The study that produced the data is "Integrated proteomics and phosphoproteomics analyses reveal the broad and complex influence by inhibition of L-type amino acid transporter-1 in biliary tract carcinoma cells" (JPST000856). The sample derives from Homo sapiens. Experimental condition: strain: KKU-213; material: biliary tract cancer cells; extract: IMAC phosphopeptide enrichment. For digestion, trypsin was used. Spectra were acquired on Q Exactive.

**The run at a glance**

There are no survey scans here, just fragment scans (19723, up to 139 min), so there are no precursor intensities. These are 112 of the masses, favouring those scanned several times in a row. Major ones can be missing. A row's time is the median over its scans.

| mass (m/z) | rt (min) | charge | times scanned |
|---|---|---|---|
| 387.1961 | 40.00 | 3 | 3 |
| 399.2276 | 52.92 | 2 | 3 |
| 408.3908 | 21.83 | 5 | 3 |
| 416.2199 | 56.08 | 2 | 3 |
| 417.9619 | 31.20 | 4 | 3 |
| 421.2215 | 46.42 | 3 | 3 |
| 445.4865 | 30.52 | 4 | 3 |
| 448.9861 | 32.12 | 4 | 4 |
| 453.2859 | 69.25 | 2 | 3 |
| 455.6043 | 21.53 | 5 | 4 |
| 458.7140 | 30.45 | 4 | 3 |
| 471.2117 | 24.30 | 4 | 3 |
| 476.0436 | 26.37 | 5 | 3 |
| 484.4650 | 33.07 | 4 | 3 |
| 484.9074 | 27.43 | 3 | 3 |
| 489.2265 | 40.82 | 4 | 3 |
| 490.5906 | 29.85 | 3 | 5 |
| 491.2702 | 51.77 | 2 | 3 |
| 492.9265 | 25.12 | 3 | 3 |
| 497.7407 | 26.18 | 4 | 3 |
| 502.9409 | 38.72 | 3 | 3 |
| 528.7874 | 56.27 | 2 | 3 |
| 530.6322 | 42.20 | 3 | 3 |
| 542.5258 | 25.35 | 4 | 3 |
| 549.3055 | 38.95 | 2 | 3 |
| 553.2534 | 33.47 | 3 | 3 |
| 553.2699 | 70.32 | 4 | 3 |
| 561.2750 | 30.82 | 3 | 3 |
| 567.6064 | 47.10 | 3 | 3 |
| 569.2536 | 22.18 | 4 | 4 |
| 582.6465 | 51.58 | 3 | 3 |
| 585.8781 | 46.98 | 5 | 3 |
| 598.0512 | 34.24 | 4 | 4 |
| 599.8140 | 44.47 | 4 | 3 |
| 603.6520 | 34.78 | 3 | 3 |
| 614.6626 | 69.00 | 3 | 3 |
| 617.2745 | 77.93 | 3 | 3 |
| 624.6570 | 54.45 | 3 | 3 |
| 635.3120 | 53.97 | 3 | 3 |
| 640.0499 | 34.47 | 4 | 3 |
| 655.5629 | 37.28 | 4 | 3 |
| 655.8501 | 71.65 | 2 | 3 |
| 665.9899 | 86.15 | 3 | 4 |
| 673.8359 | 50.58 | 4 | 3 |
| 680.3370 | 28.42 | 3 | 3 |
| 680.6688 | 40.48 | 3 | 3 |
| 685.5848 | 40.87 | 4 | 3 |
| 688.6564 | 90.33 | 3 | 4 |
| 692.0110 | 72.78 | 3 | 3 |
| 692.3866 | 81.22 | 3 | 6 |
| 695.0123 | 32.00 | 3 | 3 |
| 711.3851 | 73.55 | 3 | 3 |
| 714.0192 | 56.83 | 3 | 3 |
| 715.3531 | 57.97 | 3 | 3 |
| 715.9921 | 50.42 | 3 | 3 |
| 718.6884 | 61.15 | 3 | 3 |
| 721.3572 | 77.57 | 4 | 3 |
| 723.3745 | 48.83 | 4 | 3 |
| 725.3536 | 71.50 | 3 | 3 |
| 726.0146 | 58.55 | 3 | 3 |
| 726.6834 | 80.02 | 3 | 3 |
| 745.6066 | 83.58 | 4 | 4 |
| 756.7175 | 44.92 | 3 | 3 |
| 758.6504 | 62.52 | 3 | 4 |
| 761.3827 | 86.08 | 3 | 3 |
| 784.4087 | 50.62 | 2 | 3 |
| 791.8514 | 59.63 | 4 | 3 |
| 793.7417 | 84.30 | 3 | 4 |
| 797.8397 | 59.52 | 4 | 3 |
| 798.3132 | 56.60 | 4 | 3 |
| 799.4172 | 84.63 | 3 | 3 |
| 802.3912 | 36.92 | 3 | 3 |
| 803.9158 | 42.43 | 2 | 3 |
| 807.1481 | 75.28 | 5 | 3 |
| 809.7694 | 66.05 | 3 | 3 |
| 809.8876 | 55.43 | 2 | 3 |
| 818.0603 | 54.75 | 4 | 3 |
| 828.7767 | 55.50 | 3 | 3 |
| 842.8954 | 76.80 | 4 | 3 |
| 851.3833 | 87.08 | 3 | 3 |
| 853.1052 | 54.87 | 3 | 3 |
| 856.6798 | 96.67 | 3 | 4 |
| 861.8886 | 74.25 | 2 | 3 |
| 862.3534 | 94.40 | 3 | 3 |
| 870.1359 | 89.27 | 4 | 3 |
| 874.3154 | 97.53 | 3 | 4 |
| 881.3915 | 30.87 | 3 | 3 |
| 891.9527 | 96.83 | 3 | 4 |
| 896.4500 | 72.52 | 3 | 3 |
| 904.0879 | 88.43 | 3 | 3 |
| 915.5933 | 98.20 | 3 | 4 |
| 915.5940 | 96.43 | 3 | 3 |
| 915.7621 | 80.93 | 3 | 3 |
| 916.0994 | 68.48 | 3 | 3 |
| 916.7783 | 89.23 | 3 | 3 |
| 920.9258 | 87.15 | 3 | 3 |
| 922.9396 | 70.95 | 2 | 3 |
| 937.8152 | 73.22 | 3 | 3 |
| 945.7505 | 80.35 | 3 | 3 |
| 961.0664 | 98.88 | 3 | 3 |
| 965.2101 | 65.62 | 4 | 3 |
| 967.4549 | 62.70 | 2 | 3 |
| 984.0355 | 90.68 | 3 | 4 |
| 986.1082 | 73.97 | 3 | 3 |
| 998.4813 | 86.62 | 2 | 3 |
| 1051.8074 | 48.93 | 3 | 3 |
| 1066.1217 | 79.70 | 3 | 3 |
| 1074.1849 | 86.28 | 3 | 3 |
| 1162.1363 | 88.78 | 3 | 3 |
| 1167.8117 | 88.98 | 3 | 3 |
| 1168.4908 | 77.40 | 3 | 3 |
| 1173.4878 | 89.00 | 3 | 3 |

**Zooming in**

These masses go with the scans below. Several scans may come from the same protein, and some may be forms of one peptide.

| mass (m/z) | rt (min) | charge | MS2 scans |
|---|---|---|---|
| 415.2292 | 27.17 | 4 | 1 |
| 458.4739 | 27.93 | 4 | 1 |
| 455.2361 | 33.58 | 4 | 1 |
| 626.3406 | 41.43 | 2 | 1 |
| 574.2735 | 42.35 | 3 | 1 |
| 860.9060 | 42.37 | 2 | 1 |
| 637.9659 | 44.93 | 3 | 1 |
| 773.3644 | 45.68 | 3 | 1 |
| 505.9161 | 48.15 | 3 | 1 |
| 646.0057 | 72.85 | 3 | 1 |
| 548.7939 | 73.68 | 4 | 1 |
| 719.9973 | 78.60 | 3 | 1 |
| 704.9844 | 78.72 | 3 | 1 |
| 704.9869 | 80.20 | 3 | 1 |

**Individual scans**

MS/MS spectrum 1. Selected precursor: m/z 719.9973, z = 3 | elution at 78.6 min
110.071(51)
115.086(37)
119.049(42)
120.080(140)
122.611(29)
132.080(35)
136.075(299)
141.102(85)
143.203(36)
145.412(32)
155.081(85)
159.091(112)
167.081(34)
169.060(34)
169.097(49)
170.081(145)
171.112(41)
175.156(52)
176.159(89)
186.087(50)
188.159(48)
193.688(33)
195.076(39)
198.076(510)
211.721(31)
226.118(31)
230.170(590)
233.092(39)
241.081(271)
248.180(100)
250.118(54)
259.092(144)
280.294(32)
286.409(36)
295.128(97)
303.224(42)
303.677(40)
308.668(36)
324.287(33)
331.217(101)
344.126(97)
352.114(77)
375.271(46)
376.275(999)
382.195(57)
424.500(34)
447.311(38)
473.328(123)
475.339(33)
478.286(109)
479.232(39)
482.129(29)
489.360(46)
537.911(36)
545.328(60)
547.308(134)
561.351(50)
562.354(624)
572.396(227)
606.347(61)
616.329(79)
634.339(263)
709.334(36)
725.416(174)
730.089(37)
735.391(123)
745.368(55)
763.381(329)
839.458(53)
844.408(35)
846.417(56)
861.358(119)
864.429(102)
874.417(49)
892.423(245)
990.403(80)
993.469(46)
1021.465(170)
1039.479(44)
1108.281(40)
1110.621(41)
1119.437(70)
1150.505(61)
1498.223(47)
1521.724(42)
Peptide: (tmt)-TFS(ph)SEEEEANYWK(tmt)
Estimated confidence: 80%
Alternatives: (tmt)-TFSS(ph)EEEEANYWK(tmt) [15%]
Protein: Nuclear distribution protein nudE homolog 1 (NDE1, Q9NXR1)
Ions assigned, taking the likeliest candidate: 120.080 = immonium F, 136.075 = immonium Y, 159.091 = immonium W, 186.087 = internal AN, 230.170 = whole tag, 241.081 = internal EE-H2O, 259.092 = internal EE, 303.224 = a1, 331.217 = b1, 376.275 = y1, 478.286 = b2, 545.328 = y2-NH3, 547.308 = b3-H3PO4, 562.354 = y2, 634.339 = b4-H3PO4, 725.416 = y3, 763.381 = b5-H3PO4, 839.458 = y4, 861.358 = b5, 892.423 = b6-H3PO4, 990.403 = b6, 1021.465 = b7-H3PO4, 1119.437 = b7, 1150.505 = b8-H3PO4

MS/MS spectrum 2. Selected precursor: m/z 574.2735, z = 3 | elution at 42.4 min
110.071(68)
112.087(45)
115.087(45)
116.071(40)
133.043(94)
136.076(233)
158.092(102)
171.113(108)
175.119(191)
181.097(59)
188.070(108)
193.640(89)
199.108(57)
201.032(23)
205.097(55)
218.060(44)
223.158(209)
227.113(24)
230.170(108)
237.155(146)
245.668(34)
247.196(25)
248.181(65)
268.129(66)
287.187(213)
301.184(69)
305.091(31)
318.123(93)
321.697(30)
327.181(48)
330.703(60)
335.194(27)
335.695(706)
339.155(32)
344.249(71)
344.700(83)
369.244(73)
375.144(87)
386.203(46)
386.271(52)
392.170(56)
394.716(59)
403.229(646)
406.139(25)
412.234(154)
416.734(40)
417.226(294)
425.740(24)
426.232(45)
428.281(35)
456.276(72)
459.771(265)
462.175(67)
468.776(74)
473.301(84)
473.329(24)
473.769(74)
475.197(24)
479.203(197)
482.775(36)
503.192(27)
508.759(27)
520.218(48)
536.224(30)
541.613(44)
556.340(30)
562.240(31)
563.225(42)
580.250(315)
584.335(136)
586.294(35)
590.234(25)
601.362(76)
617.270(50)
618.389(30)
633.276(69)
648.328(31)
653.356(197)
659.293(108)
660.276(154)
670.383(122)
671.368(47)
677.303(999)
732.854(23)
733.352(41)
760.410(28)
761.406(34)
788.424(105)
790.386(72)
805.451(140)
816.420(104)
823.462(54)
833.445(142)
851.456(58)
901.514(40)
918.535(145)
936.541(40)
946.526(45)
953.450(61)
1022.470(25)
Peptide: (tmt)-RSQS(ph)YIPTSGC(cam)R
Estimated confidence: 99%
Alternatives: -
Protein: Pleckstrin homology domain-containing family A member 2 (PLEKHA2, Q9HB19)
Ions assigned: 112.087 = immonium R-NH3, 133.043 = immonium C(cam), 136.076 = immonium Y, 158.092 = y1-NH3, 171.113 = internal PT-CO, 175.119 = y1, 181.097 = internal PT-H2O, 193.640 = b1++, 199.108 = internal PT, 218.060 = internal GC(cam), 230.170 = whole tag, 237.155 = b2++, 301.184 = b3++, 305.091 = internal SGC(cam), 318.123 = y2-NH3, 335.695 = b4-H3PO4++, 339.155 = y6++, 375.144 = y3-NH3, 386.271 = b1, 392.170 = y3, 406.139 = internal TSGC(cam), 417.226 = b5-H3PO4++, 456.276 = b2-NH3, 462.175 = y4-NH3, 473.301 = b2, 473.769 = b6-H3PO4++, 479.203 = y4, 503.192 = internal PTSGC(cam), 541.613 = parent-H3PO4+++, 562.240 = y5-H2O, 563.225 = y5-NH3, 580.250 = y5, 584.335 = b3-NH3, 601.362 = b3, 659.293 = y6-H2O, 660.276 = y6-NH3, 670.383 = b4-H3PO4, 677.303 = y6, 790.386 = y7, 833.445 = b5-H3PO4, 946.526 = b6-H3PO4, 953.450 = y8, 1022.470 = y9-H3PO4

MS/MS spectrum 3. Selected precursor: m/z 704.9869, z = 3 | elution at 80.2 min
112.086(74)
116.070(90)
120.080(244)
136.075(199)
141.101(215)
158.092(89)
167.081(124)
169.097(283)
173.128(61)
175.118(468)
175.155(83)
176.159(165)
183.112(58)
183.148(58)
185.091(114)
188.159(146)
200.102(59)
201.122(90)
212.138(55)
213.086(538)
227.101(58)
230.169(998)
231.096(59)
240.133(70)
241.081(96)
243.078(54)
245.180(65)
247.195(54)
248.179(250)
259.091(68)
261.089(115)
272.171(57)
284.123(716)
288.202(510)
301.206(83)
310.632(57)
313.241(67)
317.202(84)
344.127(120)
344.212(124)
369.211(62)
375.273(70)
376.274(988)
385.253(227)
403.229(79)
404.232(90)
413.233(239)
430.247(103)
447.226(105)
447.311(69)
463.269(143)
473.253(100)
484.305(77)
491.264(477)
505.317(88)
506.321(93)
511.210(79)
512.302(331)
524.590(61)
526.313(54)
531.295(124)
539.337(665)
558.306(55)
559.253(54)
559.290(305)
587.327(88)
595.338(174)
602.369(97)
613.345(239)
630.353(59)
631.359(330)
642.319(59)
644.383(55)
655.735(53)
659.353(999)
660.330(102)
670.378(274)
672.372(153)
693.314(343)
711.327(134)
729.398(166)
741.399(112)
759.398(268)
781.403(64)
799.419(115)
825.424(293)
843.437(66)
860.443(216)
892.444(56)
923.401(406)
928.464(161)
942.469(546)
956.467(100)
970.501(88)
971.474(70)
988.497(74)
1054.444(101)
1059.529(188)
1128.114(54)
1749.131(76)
Peptide: (tmt)-NS(ph)VTPDMMEEMYK(tmt)
Estimated confidence: 99%
Alternatives: -
Protein: Large ribosomal subunit protein uL18 (RPL5, P46777)
Ions assigned: 136.075 = immonium Y, 230.169 = whole tag, 344.127 = internal PDM, 344.212 = b1, 376.274 = y1, 413.233 = b2-H3PO4, 511.210 = b2, 512.302 = b3-H3PO4, 539.337 = y2, 613.345 = b4-H3PO4, 670.378 = y3, 693.314 = b4-H2O, 711.327 = b4, 781.403 = y4-H2O, 799.419 = y4, 825.424 = b6-H3PO4, 923.401 = b6, 928.464 = y5, 956.467 = b7-H3PO4, 1054.444 = b7
Further peaks fit a co-eluting peptide: (tmt)-SSSPAPADIAQTVQEDLR (3+), giving 175.118 = y1, 288.202 = y2, 403.229 = y3, 404.232 = b2, 491.264 = b3, 659.353 = b5, 660.330 = y5, 759.398 = y6, 860.443 = y7, 942.469 = b8, 988.497 = y8

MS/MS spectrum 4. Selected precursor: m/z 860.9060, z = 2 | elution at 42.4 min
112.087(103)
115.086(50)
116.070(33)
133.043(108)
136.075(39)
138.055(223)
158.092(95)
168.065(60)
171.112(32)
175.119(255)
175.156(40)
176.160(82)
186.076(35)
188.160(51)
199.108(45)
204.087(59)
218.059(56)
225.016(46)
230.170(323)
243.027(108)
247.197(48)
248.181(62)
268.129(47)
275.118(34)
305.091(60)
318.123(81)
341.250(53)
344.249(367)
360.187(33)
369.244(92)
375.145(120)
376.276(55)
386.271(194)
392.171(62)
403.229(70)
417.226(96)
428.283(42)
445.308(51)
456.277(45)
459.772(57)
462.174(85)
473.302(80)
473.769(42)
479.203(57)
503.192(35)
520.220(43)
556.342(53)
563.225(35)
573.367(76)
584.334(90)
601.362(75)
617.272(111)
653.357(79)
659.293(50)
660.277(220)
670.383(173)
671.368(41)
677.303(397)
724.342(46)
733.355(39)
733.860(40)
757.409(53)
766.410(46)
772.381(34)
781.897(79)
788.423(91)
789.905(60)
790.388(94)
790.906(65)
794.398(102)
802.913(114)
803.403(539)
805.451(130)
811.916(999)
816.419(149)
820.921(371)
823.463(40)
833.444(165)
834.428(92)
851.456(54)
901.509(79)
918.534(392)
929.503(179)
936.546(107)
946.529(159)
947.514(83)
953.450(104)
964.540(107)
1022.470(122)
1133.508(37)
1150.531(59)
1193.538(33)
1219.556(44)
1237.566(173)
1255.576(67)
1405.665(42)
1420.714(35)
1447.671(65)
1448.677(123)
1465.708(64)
The same neutral mass as scan 2, at another charge and at about the same time. Shared peaks include that scan's b2, b3, y1, y3, y4, y6, y7 and y8.
Peptide: (tmt)-RSQS(ph)YIPTSGC(cam)R
Estimated confidence: 99%
Alternatives: -
Protein: Pleckstrin homology domain-containing family A member 2 (PLEKHA2, Q9HB19)
Ions assigned: 112.087 = immonium R-NH3, 133.043 = immonium C(cam), 136.075 = immonium Y, 158.092 = y1-NH3, 175.119 = y1, 230.170 = whole tag, 305.091 = internal SGC(cam), 318.123 = y2-NH3, 375.145 = y3-NH3, 386.271 = b1, 392.171 = y3, 445.308 = a2, 456.277 = b2-NH3, 462.174 = y4-NH3, 473.302 = b2, 473.769 = b6-H3PO4++, 479.203 = y4, 503.192 = internal PTSGC(cam), 563.225 = y5-NH3, 573.367 = a3, 584.334 = b3-NH3, 601.362 = b3, 659.293 = y6-H2O, 660.277 = y6-NH3, 670.383 = b4-H3PO4, 677.303 = y6, 772.381 = y7-H2O, 790.388 = y7, 811.916 = parent-H3PO4++, 833.444 = b5-H3PO4, 946.529 = b6-H3PO4, 953.450 = y8, 1022.470 = y9-H3PO4, 1150.531 = y10-H3PO4, 1237.566 = y11-H3PO4

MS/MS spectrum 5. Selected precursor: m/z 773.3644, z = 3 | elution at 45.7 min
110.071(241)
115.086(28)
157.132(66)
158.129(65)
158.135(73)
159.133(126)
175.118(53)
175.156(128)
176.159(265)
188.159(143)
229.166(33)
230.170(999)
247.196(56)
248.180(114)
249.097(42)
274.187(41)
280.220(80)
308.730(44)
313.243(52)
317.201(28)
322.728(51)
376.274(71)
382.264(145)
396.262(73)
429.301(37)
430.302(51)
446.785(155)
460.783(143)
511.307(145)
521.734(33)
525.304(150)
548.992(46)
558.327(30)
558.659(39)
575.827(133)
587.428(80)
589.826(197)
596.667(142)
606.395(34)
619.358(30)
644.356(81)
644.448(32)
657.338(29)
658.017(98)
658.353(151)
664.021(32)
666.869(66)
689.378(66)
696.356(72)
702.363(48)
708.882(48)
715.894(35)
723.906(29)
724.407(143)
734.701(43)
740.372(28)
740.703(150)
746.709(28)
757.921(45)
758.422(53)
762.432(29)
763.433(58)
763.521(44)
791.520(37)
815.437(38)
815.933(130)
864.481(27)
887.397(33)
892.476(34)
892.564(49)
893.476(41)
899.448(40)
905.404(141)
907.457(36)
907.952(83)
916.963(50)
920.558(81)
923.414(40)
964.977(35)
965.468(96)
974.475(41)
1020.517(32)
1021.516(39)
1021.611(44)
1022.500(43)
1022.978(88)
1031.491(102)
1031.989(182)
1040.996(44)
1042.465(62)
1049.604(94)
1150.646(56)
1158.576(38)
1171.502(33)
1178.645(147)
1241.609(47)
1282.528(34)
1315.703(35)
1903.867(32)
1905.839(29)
Peptide: unassigned

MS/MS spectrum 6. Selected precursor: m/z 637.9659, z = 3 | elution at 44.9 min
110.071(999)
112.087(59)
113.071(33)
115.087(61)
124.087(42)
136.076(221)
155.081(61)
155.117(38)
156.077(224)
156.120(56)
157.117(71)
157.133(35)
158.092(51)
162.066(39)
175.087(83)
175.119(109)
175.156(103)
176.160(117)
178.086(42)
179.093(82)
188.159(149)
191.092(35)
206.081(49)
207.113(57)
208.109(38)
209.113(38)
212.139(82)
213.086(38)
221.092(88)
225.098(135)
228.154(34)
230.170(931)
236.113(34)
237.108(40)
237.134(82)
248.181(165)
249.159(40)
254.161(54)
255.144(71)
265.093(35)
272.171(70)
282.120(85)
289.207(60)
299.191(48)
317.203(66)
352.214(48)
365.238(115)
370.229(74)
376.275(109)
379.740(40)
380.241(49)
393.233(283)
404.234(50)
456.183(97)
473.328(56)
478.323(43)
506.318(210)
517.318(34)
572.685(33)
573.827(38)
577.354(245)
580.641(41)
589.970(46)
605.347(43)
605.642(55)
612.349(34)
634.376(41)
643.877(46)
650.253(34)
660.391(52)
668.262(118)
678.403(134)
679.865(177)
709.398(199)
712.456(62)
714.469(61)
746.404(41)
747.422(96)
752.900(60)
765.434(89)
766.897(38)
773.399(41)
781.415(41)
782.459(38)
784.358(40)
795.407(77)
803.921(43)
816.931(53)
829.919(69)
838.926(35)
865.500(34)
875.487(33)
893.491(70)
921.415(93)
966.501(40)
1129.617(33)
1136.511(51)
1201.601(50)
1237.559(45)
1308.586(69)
Peptide: (tmt)-YLATSQPRPDSSGS(ph)H
Estimated confidence: 98%
Alternatives: -
Protein: Protein tweety homolog 3 (TTYH3, Q9C0H2)
Ions assigned: 110.071 = immonium H, 112.087 = immonium R-NH3, 136.076 = immonium Y, 156.077 = y1, 213.086 = internal PD, 225.098 = y2-H3PO4, 230.170 = whole tag, 254.161 = internal PR, 282.120 = y3-H3PO4, 365.238 = a1, 393.233 = b1, 456.183 = y5-H3PO4, 478.323 = a2, 506.318 = b2, 573.827 = b8++, 577.354 = b3, 660.391 = b4-H2O, 668.262 = y12++, 678.403 = b4, 679.865 = b10++, 747.422 = b5-H2O, 765.434 = b5, 766.897 = b12++, 795.407 = b13++, 829.919 = b14-H3PO4++, 865.500 = a6, 875.487 = b6-H2O, 893.491 = b6, 921.415 = y9-H3PO4, 1129.617 = b8-NH3, 1136.511 = y11-H3PO4, 1237.559 = y12-H3PO4, 1308.586 = y13-H3PO4

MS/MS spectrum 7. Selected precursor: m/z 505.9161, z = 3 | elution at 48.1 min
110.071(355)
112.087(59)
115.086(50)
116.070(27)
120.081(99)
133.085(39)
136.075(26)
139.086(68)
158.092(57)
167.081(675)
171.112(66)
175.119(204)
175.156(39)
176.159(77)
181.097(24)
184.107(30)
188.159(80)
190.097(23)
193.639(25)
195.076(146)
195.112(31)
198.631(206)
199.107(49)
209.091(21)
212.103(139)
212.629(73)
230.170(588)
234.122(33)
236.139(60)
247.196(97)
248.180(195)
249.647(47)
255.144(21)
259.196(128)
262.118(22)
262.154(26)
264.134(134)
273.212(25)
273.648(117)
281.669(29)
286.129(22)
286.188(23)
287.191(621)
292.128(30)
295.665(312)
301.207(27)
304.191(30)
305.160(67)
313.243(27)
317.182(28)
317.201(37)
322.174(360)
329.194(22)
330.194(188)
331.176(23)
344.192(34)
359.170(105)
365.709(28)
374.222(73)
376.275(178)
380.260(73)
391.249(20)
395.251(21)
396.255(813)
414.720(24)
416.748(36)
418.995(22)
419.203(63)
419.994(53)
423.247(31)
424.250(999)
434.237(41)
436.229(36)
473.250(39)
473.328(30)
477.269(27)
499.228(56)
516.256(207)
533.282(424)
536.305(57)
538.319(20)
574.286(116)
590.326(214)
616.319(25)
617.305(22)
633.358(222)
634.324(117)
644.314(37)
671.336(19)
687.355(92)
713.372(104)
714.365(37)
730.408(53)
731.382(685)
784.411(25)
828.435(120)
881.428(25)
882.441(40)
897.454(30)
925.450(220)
Peptide: (tmt)-GHPS(ph)PPTPNFR
Estimated confidence: 99%
Alternatives: -
Protein: [F-actin]-monooxygenase MICAL2 (MICAL2, O94851)
Ions assigned: 110.071 = immonium H, 112.087 = immonium R-NH3, 120.081 = immonium F, 158.092 = y1-NH3, 171.112 = internal PT-CO, 175.119 = y1, 181.097 = internal PT-H2O, 184.107 = internal PN-CO, 195.112 = internal PP, 199.107 = internal PT, 212.103 = internal PN, 212.629 = b2++, 230.170 = whole tag, 234.122 = internal NF-CO, 259.196 = a1, 262.118 = internal NF, 287.191 = b1, 295.665 = b4-H3PO4++, 305.160 = y2-NH3, 344.192 = b5-H3PO4++, 359.170 = internal PNF, 396.255 = a2, 414.720 = y7++, 419.203 = y3-NH3, 424.250 = b2, 436.229 = y3, 473.250 = parent-H3PO4+++, 516.256 = y4-NH3, 533.282 = y4, 590.326 = b4-H3PO4, 616.319 = y5-H2O, 617.305 = y5-NH3, 634.324 = y5, 713.372 = y6-H2O, 731.382 = y6, 828.435 = y7, 897.454 = y8-H3PO4

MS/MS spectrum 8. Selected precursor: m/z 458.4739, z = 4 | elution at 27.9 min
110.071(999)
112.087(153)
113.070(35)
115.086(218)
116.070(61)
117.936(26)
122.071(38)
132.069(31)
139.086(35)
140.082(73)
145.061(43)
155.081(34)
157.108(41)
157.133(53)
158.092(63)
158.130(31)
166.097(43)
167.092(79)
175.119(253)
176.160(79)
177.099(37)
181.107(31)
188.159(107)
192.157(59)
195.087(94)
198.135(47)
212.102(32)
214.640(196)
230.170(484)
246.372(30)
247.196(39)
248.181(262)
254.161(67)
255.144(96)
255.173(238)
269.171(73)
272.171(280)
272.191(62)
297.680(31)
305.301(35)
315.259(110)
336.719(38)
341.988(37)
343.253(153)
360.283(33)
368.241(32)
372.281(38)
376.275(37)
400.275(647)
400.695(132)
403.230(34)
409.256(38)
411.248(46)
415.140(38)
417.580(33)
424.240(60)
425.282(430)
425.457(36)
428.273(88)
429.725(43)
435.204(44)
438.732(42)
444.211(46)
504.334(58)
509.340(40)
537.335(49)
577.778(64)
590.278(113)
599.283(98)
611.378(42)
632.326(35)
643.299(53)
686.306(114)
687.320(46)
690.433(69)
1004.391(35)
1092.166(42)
Peptide: (tmt)-LGHGNRS(ph)PC(cam)DRPR
Estimated confidence: 99%
Alternatives: -
Protein: E3 ubiquitin-protein ligase HERC2 (HERC2, O95714)
Ions assigned: 110.071 = immonium H, 112.087 = immonium R-NH3, 157.108 = y1-H2O, 158.092 = y1-NH3, 167.092 = internal GH-CO, 175.119 = y1, 195.087 = internal GH, 214.640 = y3++, 230.170 = whole tag, 254.161 = y2-H2O, 255.144 = y2-NH3, 269.171 = b3++, 272.171 = y2, 297.680 = b4++, 315.259 = a1, 343.253 = b1, 372.281 = a2, 400.275 = b2, 400.695 = y6++, 411.248 = y3-NH3, 424.240 = b6-NH3++, 428.273 = y3, 435.204 = y7-H3PO4++, 509.340 = a3, 537.335 = b3, 686.306 = y5-NH3

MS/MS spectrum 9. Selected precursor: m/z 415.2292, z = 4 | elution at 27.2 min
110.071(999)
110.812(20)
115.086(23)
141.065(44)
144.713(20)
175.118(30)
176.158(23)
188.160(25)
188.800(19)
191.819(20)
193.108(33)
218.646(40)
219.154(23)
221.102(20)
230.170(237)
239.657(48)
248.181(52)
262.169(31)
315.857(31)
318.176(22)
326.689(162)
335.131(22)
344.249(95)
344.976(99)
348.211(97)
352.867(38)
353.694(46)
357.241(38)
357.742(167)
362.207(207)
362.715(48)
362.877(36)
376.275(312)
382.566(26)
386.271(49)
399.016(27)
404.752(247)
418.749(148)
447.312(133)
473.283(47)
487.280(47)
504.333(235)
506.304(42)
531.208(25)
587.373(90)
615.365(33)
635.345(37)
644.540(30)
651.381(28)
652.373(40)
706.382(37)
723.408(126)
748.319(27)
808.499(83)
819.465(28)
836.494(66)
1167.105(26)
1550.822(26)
Peptide: (tmt)-RHEAIHT(ph)GAK(tmt)
Estimated confidence: 99%
Alternatives: -
Protein: Myc-associated zinc finger protein (MAZ, P56270)
Ions assigned: 110.071 = immonium H, 230.170 = whole tag, 262.169 = b2++, 318.176 = b3-NH3++, 326.689 = b3++, 353.694 = b4-NH3++, 362.207 = b4++, 362.715 = y5-H3PO4++, 376.275 = y1, 386.271 = b1, 418.749 = b5++, 447.312 = y2, 487.280 = b6++, 504.333 = y3, 506.304 = b2-NH3, 587.373 = y4-H3PO4, 635.345 = b3-NH3, 652.373 = b3, 706.382 = b4-NH3, 723.408 = b4, 808.499 = a5, 819.465 = b5-NH3, 836.494 = b5

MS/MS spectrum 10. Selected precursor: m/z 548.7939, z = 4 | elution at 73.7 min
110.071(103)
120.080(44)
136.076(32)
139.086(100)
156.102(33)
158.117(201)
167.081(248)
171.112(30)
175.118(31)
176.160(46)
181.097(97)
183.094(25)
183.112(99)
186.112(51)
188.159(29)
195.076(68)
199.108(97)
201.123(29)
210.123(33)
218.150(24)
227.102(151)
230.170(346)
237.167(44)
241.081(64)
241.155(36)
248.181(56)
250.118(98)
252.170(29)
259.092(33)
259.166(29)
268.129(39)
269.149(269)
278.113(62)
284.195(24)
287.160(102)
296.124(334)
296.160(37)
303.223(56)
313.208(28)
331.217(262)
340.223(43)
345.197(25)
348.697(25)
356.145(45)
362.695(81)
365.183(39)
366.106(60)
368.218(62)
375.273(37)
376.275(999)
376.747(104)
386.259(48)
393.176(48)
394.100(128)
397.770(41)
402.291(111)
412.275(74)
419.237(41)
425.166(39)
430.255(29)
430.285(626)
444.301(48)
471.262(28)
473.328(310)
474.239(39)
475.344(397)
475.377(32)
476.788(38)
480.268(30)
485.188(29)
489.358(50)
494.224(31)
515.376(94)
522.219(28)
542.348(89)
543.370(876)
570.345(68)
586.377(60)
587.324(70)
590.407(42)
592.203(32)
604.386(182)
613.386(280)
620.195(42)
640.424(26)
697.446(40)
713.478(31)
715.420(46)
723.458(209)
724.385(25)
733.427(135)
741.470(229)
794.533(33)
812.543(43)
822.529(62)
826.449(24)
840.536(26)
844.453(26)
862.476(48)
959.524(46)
Peptide: (tmt)-TVLPTVPES(ph)PEEEVK(tmt)
Estimated confidence: 99%
Alternatives: -
Protein: Zinc finger CCCH domain-containing protein 11A (ZC3H11A, O75152)
Ions assigned: 171.112 = internal PT-CO, 181.097 = internal PT-H2O, 183.112 = internal TV-H2O, 199.108 = internal PT, 201.123 = internal TV, 227.102 = internal PE, 230.170 = whole tag, 241.081 = internal EE-H2O, 259.092 = internal EE, 303.223 = a1, 331.217 = b1, 356.145 = internal PEE, 376.275 = y1, 394.100 = internal PES(ph), 402.291 = a2, 412.275 = b2-H2O, 430.285 = b2, 471.262 = y6-H2O++, 475.344 = y2, 480.268 = y6++, 485.188 = internal PEEE, 515.376 = a3, 543.370 = b3, 586.377 = y3-H2O, 604.386 = y3, 620.195 = internal PES(ph)PE, 640.424 = b4, 713.478 = a5, 715.420 = y4-H2O, 723.458 = b5-H2O, 733.427 = y4, 741.470 = b5, 812.543 = a6, 822.529 = b6-H2O, 840.536 = b6, 844.453 = y5-H2O, 862.476 = y5, 959.524 = y6

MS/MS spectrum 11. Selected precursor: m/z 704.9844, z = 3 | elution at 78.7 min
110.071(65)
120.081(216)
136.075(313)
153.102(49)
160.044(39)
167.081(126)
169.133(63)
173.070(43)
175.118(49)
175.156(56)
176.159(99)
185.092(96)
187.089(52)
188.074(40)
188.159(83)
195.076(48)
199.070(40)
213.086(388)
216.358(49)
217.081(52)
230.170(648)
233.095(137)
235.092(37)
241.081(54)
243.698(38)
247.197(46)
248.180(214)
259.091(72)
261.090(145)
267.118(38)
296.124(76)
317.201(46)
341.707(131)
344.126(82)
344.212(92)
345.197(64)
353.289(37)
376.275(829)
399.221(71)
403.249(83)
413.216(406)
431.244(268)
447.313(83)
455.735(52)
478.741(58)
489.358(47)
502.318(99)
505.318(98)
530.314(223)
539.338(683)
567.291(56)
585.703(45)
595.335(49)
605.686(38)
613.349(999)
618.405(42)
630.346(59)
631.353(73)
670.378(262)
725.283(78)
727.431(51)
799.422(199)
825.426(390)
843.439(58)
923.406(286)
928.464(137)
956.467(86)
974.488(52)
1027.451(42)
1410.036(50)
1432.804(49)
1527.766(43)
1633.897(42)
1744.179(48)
The same precursor as scan 3. A modification may sit on another residue here, which would move the fragments between the two sites. Recurring here: scan 3's b1, b6, y1, y2, y3, y4 and y5.
Peptide: (tmt)-NSVT(ph)PDMMEEMYK(tmt)
Estimated confidence: 99%
Alternatives: -
Protein: Large ribosomal subunit protein uL18 (RPL5, P46777)
Ions assigned: 136.075 = immonium Y, 185.092 = internal PD-CO, 213.086 = internal PD, 230.170 = whole tag, 233.095 = internal ME-CO, 241.081 = internal EE-H2O, 259.091 = internal EE, 261.090 = internal ME, 344.126 = internal PDM, 344.212 = b1, 376.275 = y1, 403.249 = a2, 431.244 = b2, 502.318 = a3, 530.314 = b3, 539.338 = y2, 613.349 = b4-H3PO4, 670.378 = y3, 799.422 = y4, 825.426 = b6-H3PO4, 923.406 = b6, 928.464 = y5, 956.467 = b7-H3PO4

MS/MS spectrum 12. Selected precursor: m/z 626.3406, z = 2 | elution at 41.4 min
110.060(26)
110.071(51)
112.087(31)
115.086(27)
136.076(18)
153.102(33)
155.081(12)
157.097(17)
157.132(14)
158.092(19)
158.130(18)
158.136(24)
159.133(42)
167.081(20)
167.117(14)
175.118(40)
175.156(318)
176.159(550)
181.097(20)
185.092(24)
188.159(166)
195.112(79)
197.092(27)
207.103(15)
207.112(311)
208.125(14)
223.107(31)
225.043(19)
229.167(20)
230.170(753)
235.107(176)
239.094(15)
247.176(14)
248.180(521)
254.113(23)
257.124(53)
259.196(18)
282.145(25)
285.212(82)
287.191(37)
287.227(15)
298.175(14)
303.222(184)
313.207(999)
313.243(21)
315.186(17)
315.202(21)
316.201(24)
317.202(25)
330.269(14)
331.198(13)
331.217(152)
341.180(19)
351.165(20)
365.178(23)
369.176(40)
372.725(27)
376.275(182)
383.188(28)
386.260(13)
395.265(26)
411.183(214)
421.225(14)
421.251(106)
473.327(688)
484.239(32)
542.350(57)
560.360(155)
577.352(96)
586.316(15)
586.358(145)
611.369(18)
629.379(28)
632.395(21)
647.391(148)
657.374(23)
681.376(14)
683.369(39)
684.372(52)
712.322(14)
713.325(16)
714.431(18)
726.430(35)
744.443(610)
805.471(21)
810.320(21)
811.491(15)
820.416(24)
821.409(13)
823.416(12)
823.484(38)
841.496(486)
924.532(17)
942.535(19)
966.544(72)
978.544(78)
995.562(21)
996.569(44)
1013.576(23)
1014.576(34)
Peptide: (tmt)-T(ph)PPSSPK(tmt)
Estimated confidence: 99%
Alternatives: -
Protein: AP2-associated protein kinase 1 (AAK1, Q2M2I8) (or a close relative)
Ions assigned: 230.170 = whole tag, 282.145 = internal PPS, 369.176 = internal PPSS, 372.725 = y5++, 376.275 = y1, 383.188 = a1, 411.183 = b1, 421.251 = y6++, 473.327 = y2, 542.350 = y3-H2O, 560.360 = y3, 577.352 = parent-H3PO4++, 629.379 = y4-H2O, 647.391 = y4, 681.376 = b5-H3PO4, 726.430 = y5-H2O, 744.443 = y5, 823.484 = y6-H2O, 841.496 = y6

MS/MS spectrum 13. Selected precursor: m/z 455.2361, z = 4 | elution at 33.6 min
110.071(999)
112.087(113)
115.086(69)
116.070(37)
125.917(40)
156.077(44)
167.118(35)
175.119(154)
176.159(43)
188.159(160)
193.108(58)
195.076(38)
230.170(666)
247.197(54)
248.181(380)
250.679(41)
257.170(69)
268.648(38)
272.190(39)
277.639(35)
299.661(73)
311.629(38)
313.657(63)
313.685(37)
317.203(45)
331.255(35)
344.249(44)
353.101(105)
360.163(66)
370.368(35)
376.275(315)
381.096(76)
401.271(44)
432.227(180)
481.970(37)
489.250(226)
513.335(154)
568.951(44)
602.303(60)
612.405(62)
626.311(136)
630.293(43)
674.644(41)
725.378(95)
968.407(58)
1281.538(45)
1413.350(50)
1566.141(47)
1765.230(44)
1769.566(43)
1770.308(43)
Peptide: (tmt)-SDGHVY(ph)HTVHK(tmt)
Estimated confidence: 85%
Alternatives: -
Protein: Sodium-dependent phosphate transporter 2 (SLC20A2, Q08357)
Ions assigned: 110.071 = immonium H, 230.170 = whole tag, 257.170 = y2++, 313.657 = b4++, 317.203 = b1, 353.101 = internal Y(ph)H-CO, 376.275 = y1, 381.096 = internal Y(ph)H, 432.227 = b2, 489.250 = b3, 513.335 = y2, 612.405 = y3, 626.311 = b4, 725.378 = b5, 968.407 = b6

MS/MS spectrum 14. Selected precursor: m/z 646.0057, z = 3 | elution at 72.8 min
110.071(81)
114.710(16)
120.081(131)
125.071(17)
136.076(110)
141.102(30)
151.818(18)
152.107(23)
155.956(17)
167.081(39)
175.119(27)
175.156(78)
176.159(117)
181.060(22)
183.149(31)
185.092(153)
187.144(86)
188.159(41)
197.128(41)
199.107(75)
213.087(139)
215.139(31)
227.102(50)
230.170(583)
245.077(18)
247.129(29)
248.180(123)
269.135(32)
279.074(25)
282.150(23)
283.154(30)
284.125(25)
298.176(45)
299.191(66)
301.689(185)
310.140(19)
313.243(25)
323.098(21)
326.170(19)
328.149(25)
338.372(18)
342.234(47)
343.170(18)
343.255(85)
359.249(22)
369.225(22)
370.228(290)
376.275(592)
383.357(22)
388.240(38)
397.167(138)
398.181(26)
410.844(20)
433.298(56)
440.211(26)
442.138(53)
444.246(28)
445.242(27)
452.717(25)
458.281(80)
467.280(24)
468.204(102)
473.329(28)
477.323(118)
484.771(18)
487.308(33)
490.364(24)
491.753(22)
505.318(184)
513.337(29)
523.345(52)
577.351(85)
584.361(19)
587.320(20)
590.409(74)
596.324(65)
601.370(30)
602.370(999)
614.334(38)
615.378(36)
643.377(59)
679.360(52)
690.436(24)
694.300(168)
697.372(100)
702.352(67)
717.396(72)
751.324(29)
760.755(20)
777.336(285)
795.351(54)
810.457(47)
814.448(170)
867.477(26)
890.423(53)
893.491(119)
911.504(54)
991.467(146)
Peptide: (tmt)-S(ph)APETLTLPDPEK(tmt)
Estimated confidence: 99%
Alternatives: -
Protein: Cytoplasmic phosphatidylinositol transfer protein 1 (PITPNC1, Q9UKF7)
Ions assigned: 185.092 = internal PD-CO, 187.144 = internal TL-CO, 197.128 = internal TL-H2O, 199.107 = internal PE-CO, 213.087 = internal PD, 215.139 = internal TL, 227.102 = internal PE, 230.170 = whole tag, 301.689 = y3++, 310.140 = internal PDP, 326.170 = internal LPD, 328.149 = internal PET, 359.249 = y1-NH3, 370.228 = b2-H3PO4, 376.275 = y1, 397.167 = b1, 440.211 = a2, 467.280 = b3-H3PO4, 468.204 = b2, 487.308 = y2-H2O, 505.318 = y2, 584.361 = y3-H2O, 596.324 = b4-H3PO4, 602.370 = y3, 694.300 = b4, 697.372 = b5-H3PO4, 717.396 = y4, 777.336 = b5-H2O, 795.351 = b5, 810.457 = b6-H3PO4, 814.448 = y5, 890.423 = b6-H2O, 911.504 = b7-H3PO4, 991.467 = b7-H2O

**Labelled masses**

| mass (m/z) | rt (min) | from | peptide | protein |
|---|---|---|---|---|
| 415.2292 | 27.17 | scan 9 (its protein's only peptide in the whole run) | (tmt)-RHEAIHT(ph)GAK(tmt) | MAZ (rests on one peptide) |
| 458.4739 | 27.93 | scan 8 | (tmt)-LGHGNRS(ph)PC(cam)DRPR | HERC2 |
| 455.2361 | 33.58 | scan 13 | (tmt)-SDGHVY(ph)HTVHK(tmt) | SLC20A2 |
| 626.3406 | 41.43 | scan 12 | (tmt)-T(ph)PPSSPK(tmt) | AAK1 (or a close relative) |
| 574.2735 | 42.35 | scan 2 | (tmt)-RSQS(ph)YIPTSGC(cam)R | PLEKHA2 |
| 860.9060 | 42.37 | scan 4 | (tmt)-RSQS(ph)YIPTSGC(cam)R | PLEKHA2 |
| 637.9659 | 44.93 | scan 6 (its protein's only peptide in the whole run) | (tmt)-YLATSQPRPDSSGS(ph)H | TTYH3 (rests on one peptide) |
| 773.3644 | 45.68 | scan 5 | not assigned | - |
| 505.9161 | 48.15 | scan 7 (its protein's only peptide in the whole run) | (tmt)-GHPS(ph)PPTPNFR | MICAL2 (rests on one peptide) |
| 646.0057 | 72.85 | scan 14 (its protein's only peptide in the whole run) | (tmt)-S(ph)APETLTLPDPEK(tmt) | PITPNC1 (rests on one peptide) |
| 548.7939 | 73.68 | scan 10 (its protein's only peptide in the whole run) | (tmt)-TVLPTVPES(ph)PEEEVK(tmt) | ZC3H11A (rests on one peptide) |
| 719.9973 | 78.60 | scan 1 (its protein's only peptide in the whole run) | (tmt)-TFS(ph)SEEEEANYWK(tmt) (site uncertain) | NDE1 (rests on one peptide) |
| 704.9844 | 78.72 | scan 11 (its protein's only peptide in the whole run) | (tmt)-NSVT(ph)PDMMEEMYK(tmt) | RPL5 (rests on one peptide) |
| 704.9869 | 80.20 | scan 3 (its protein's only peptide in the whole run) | (tmt)-NS(ph)VTPDMMEEMYK(tmt) | RPL5 (rests on one peptide) |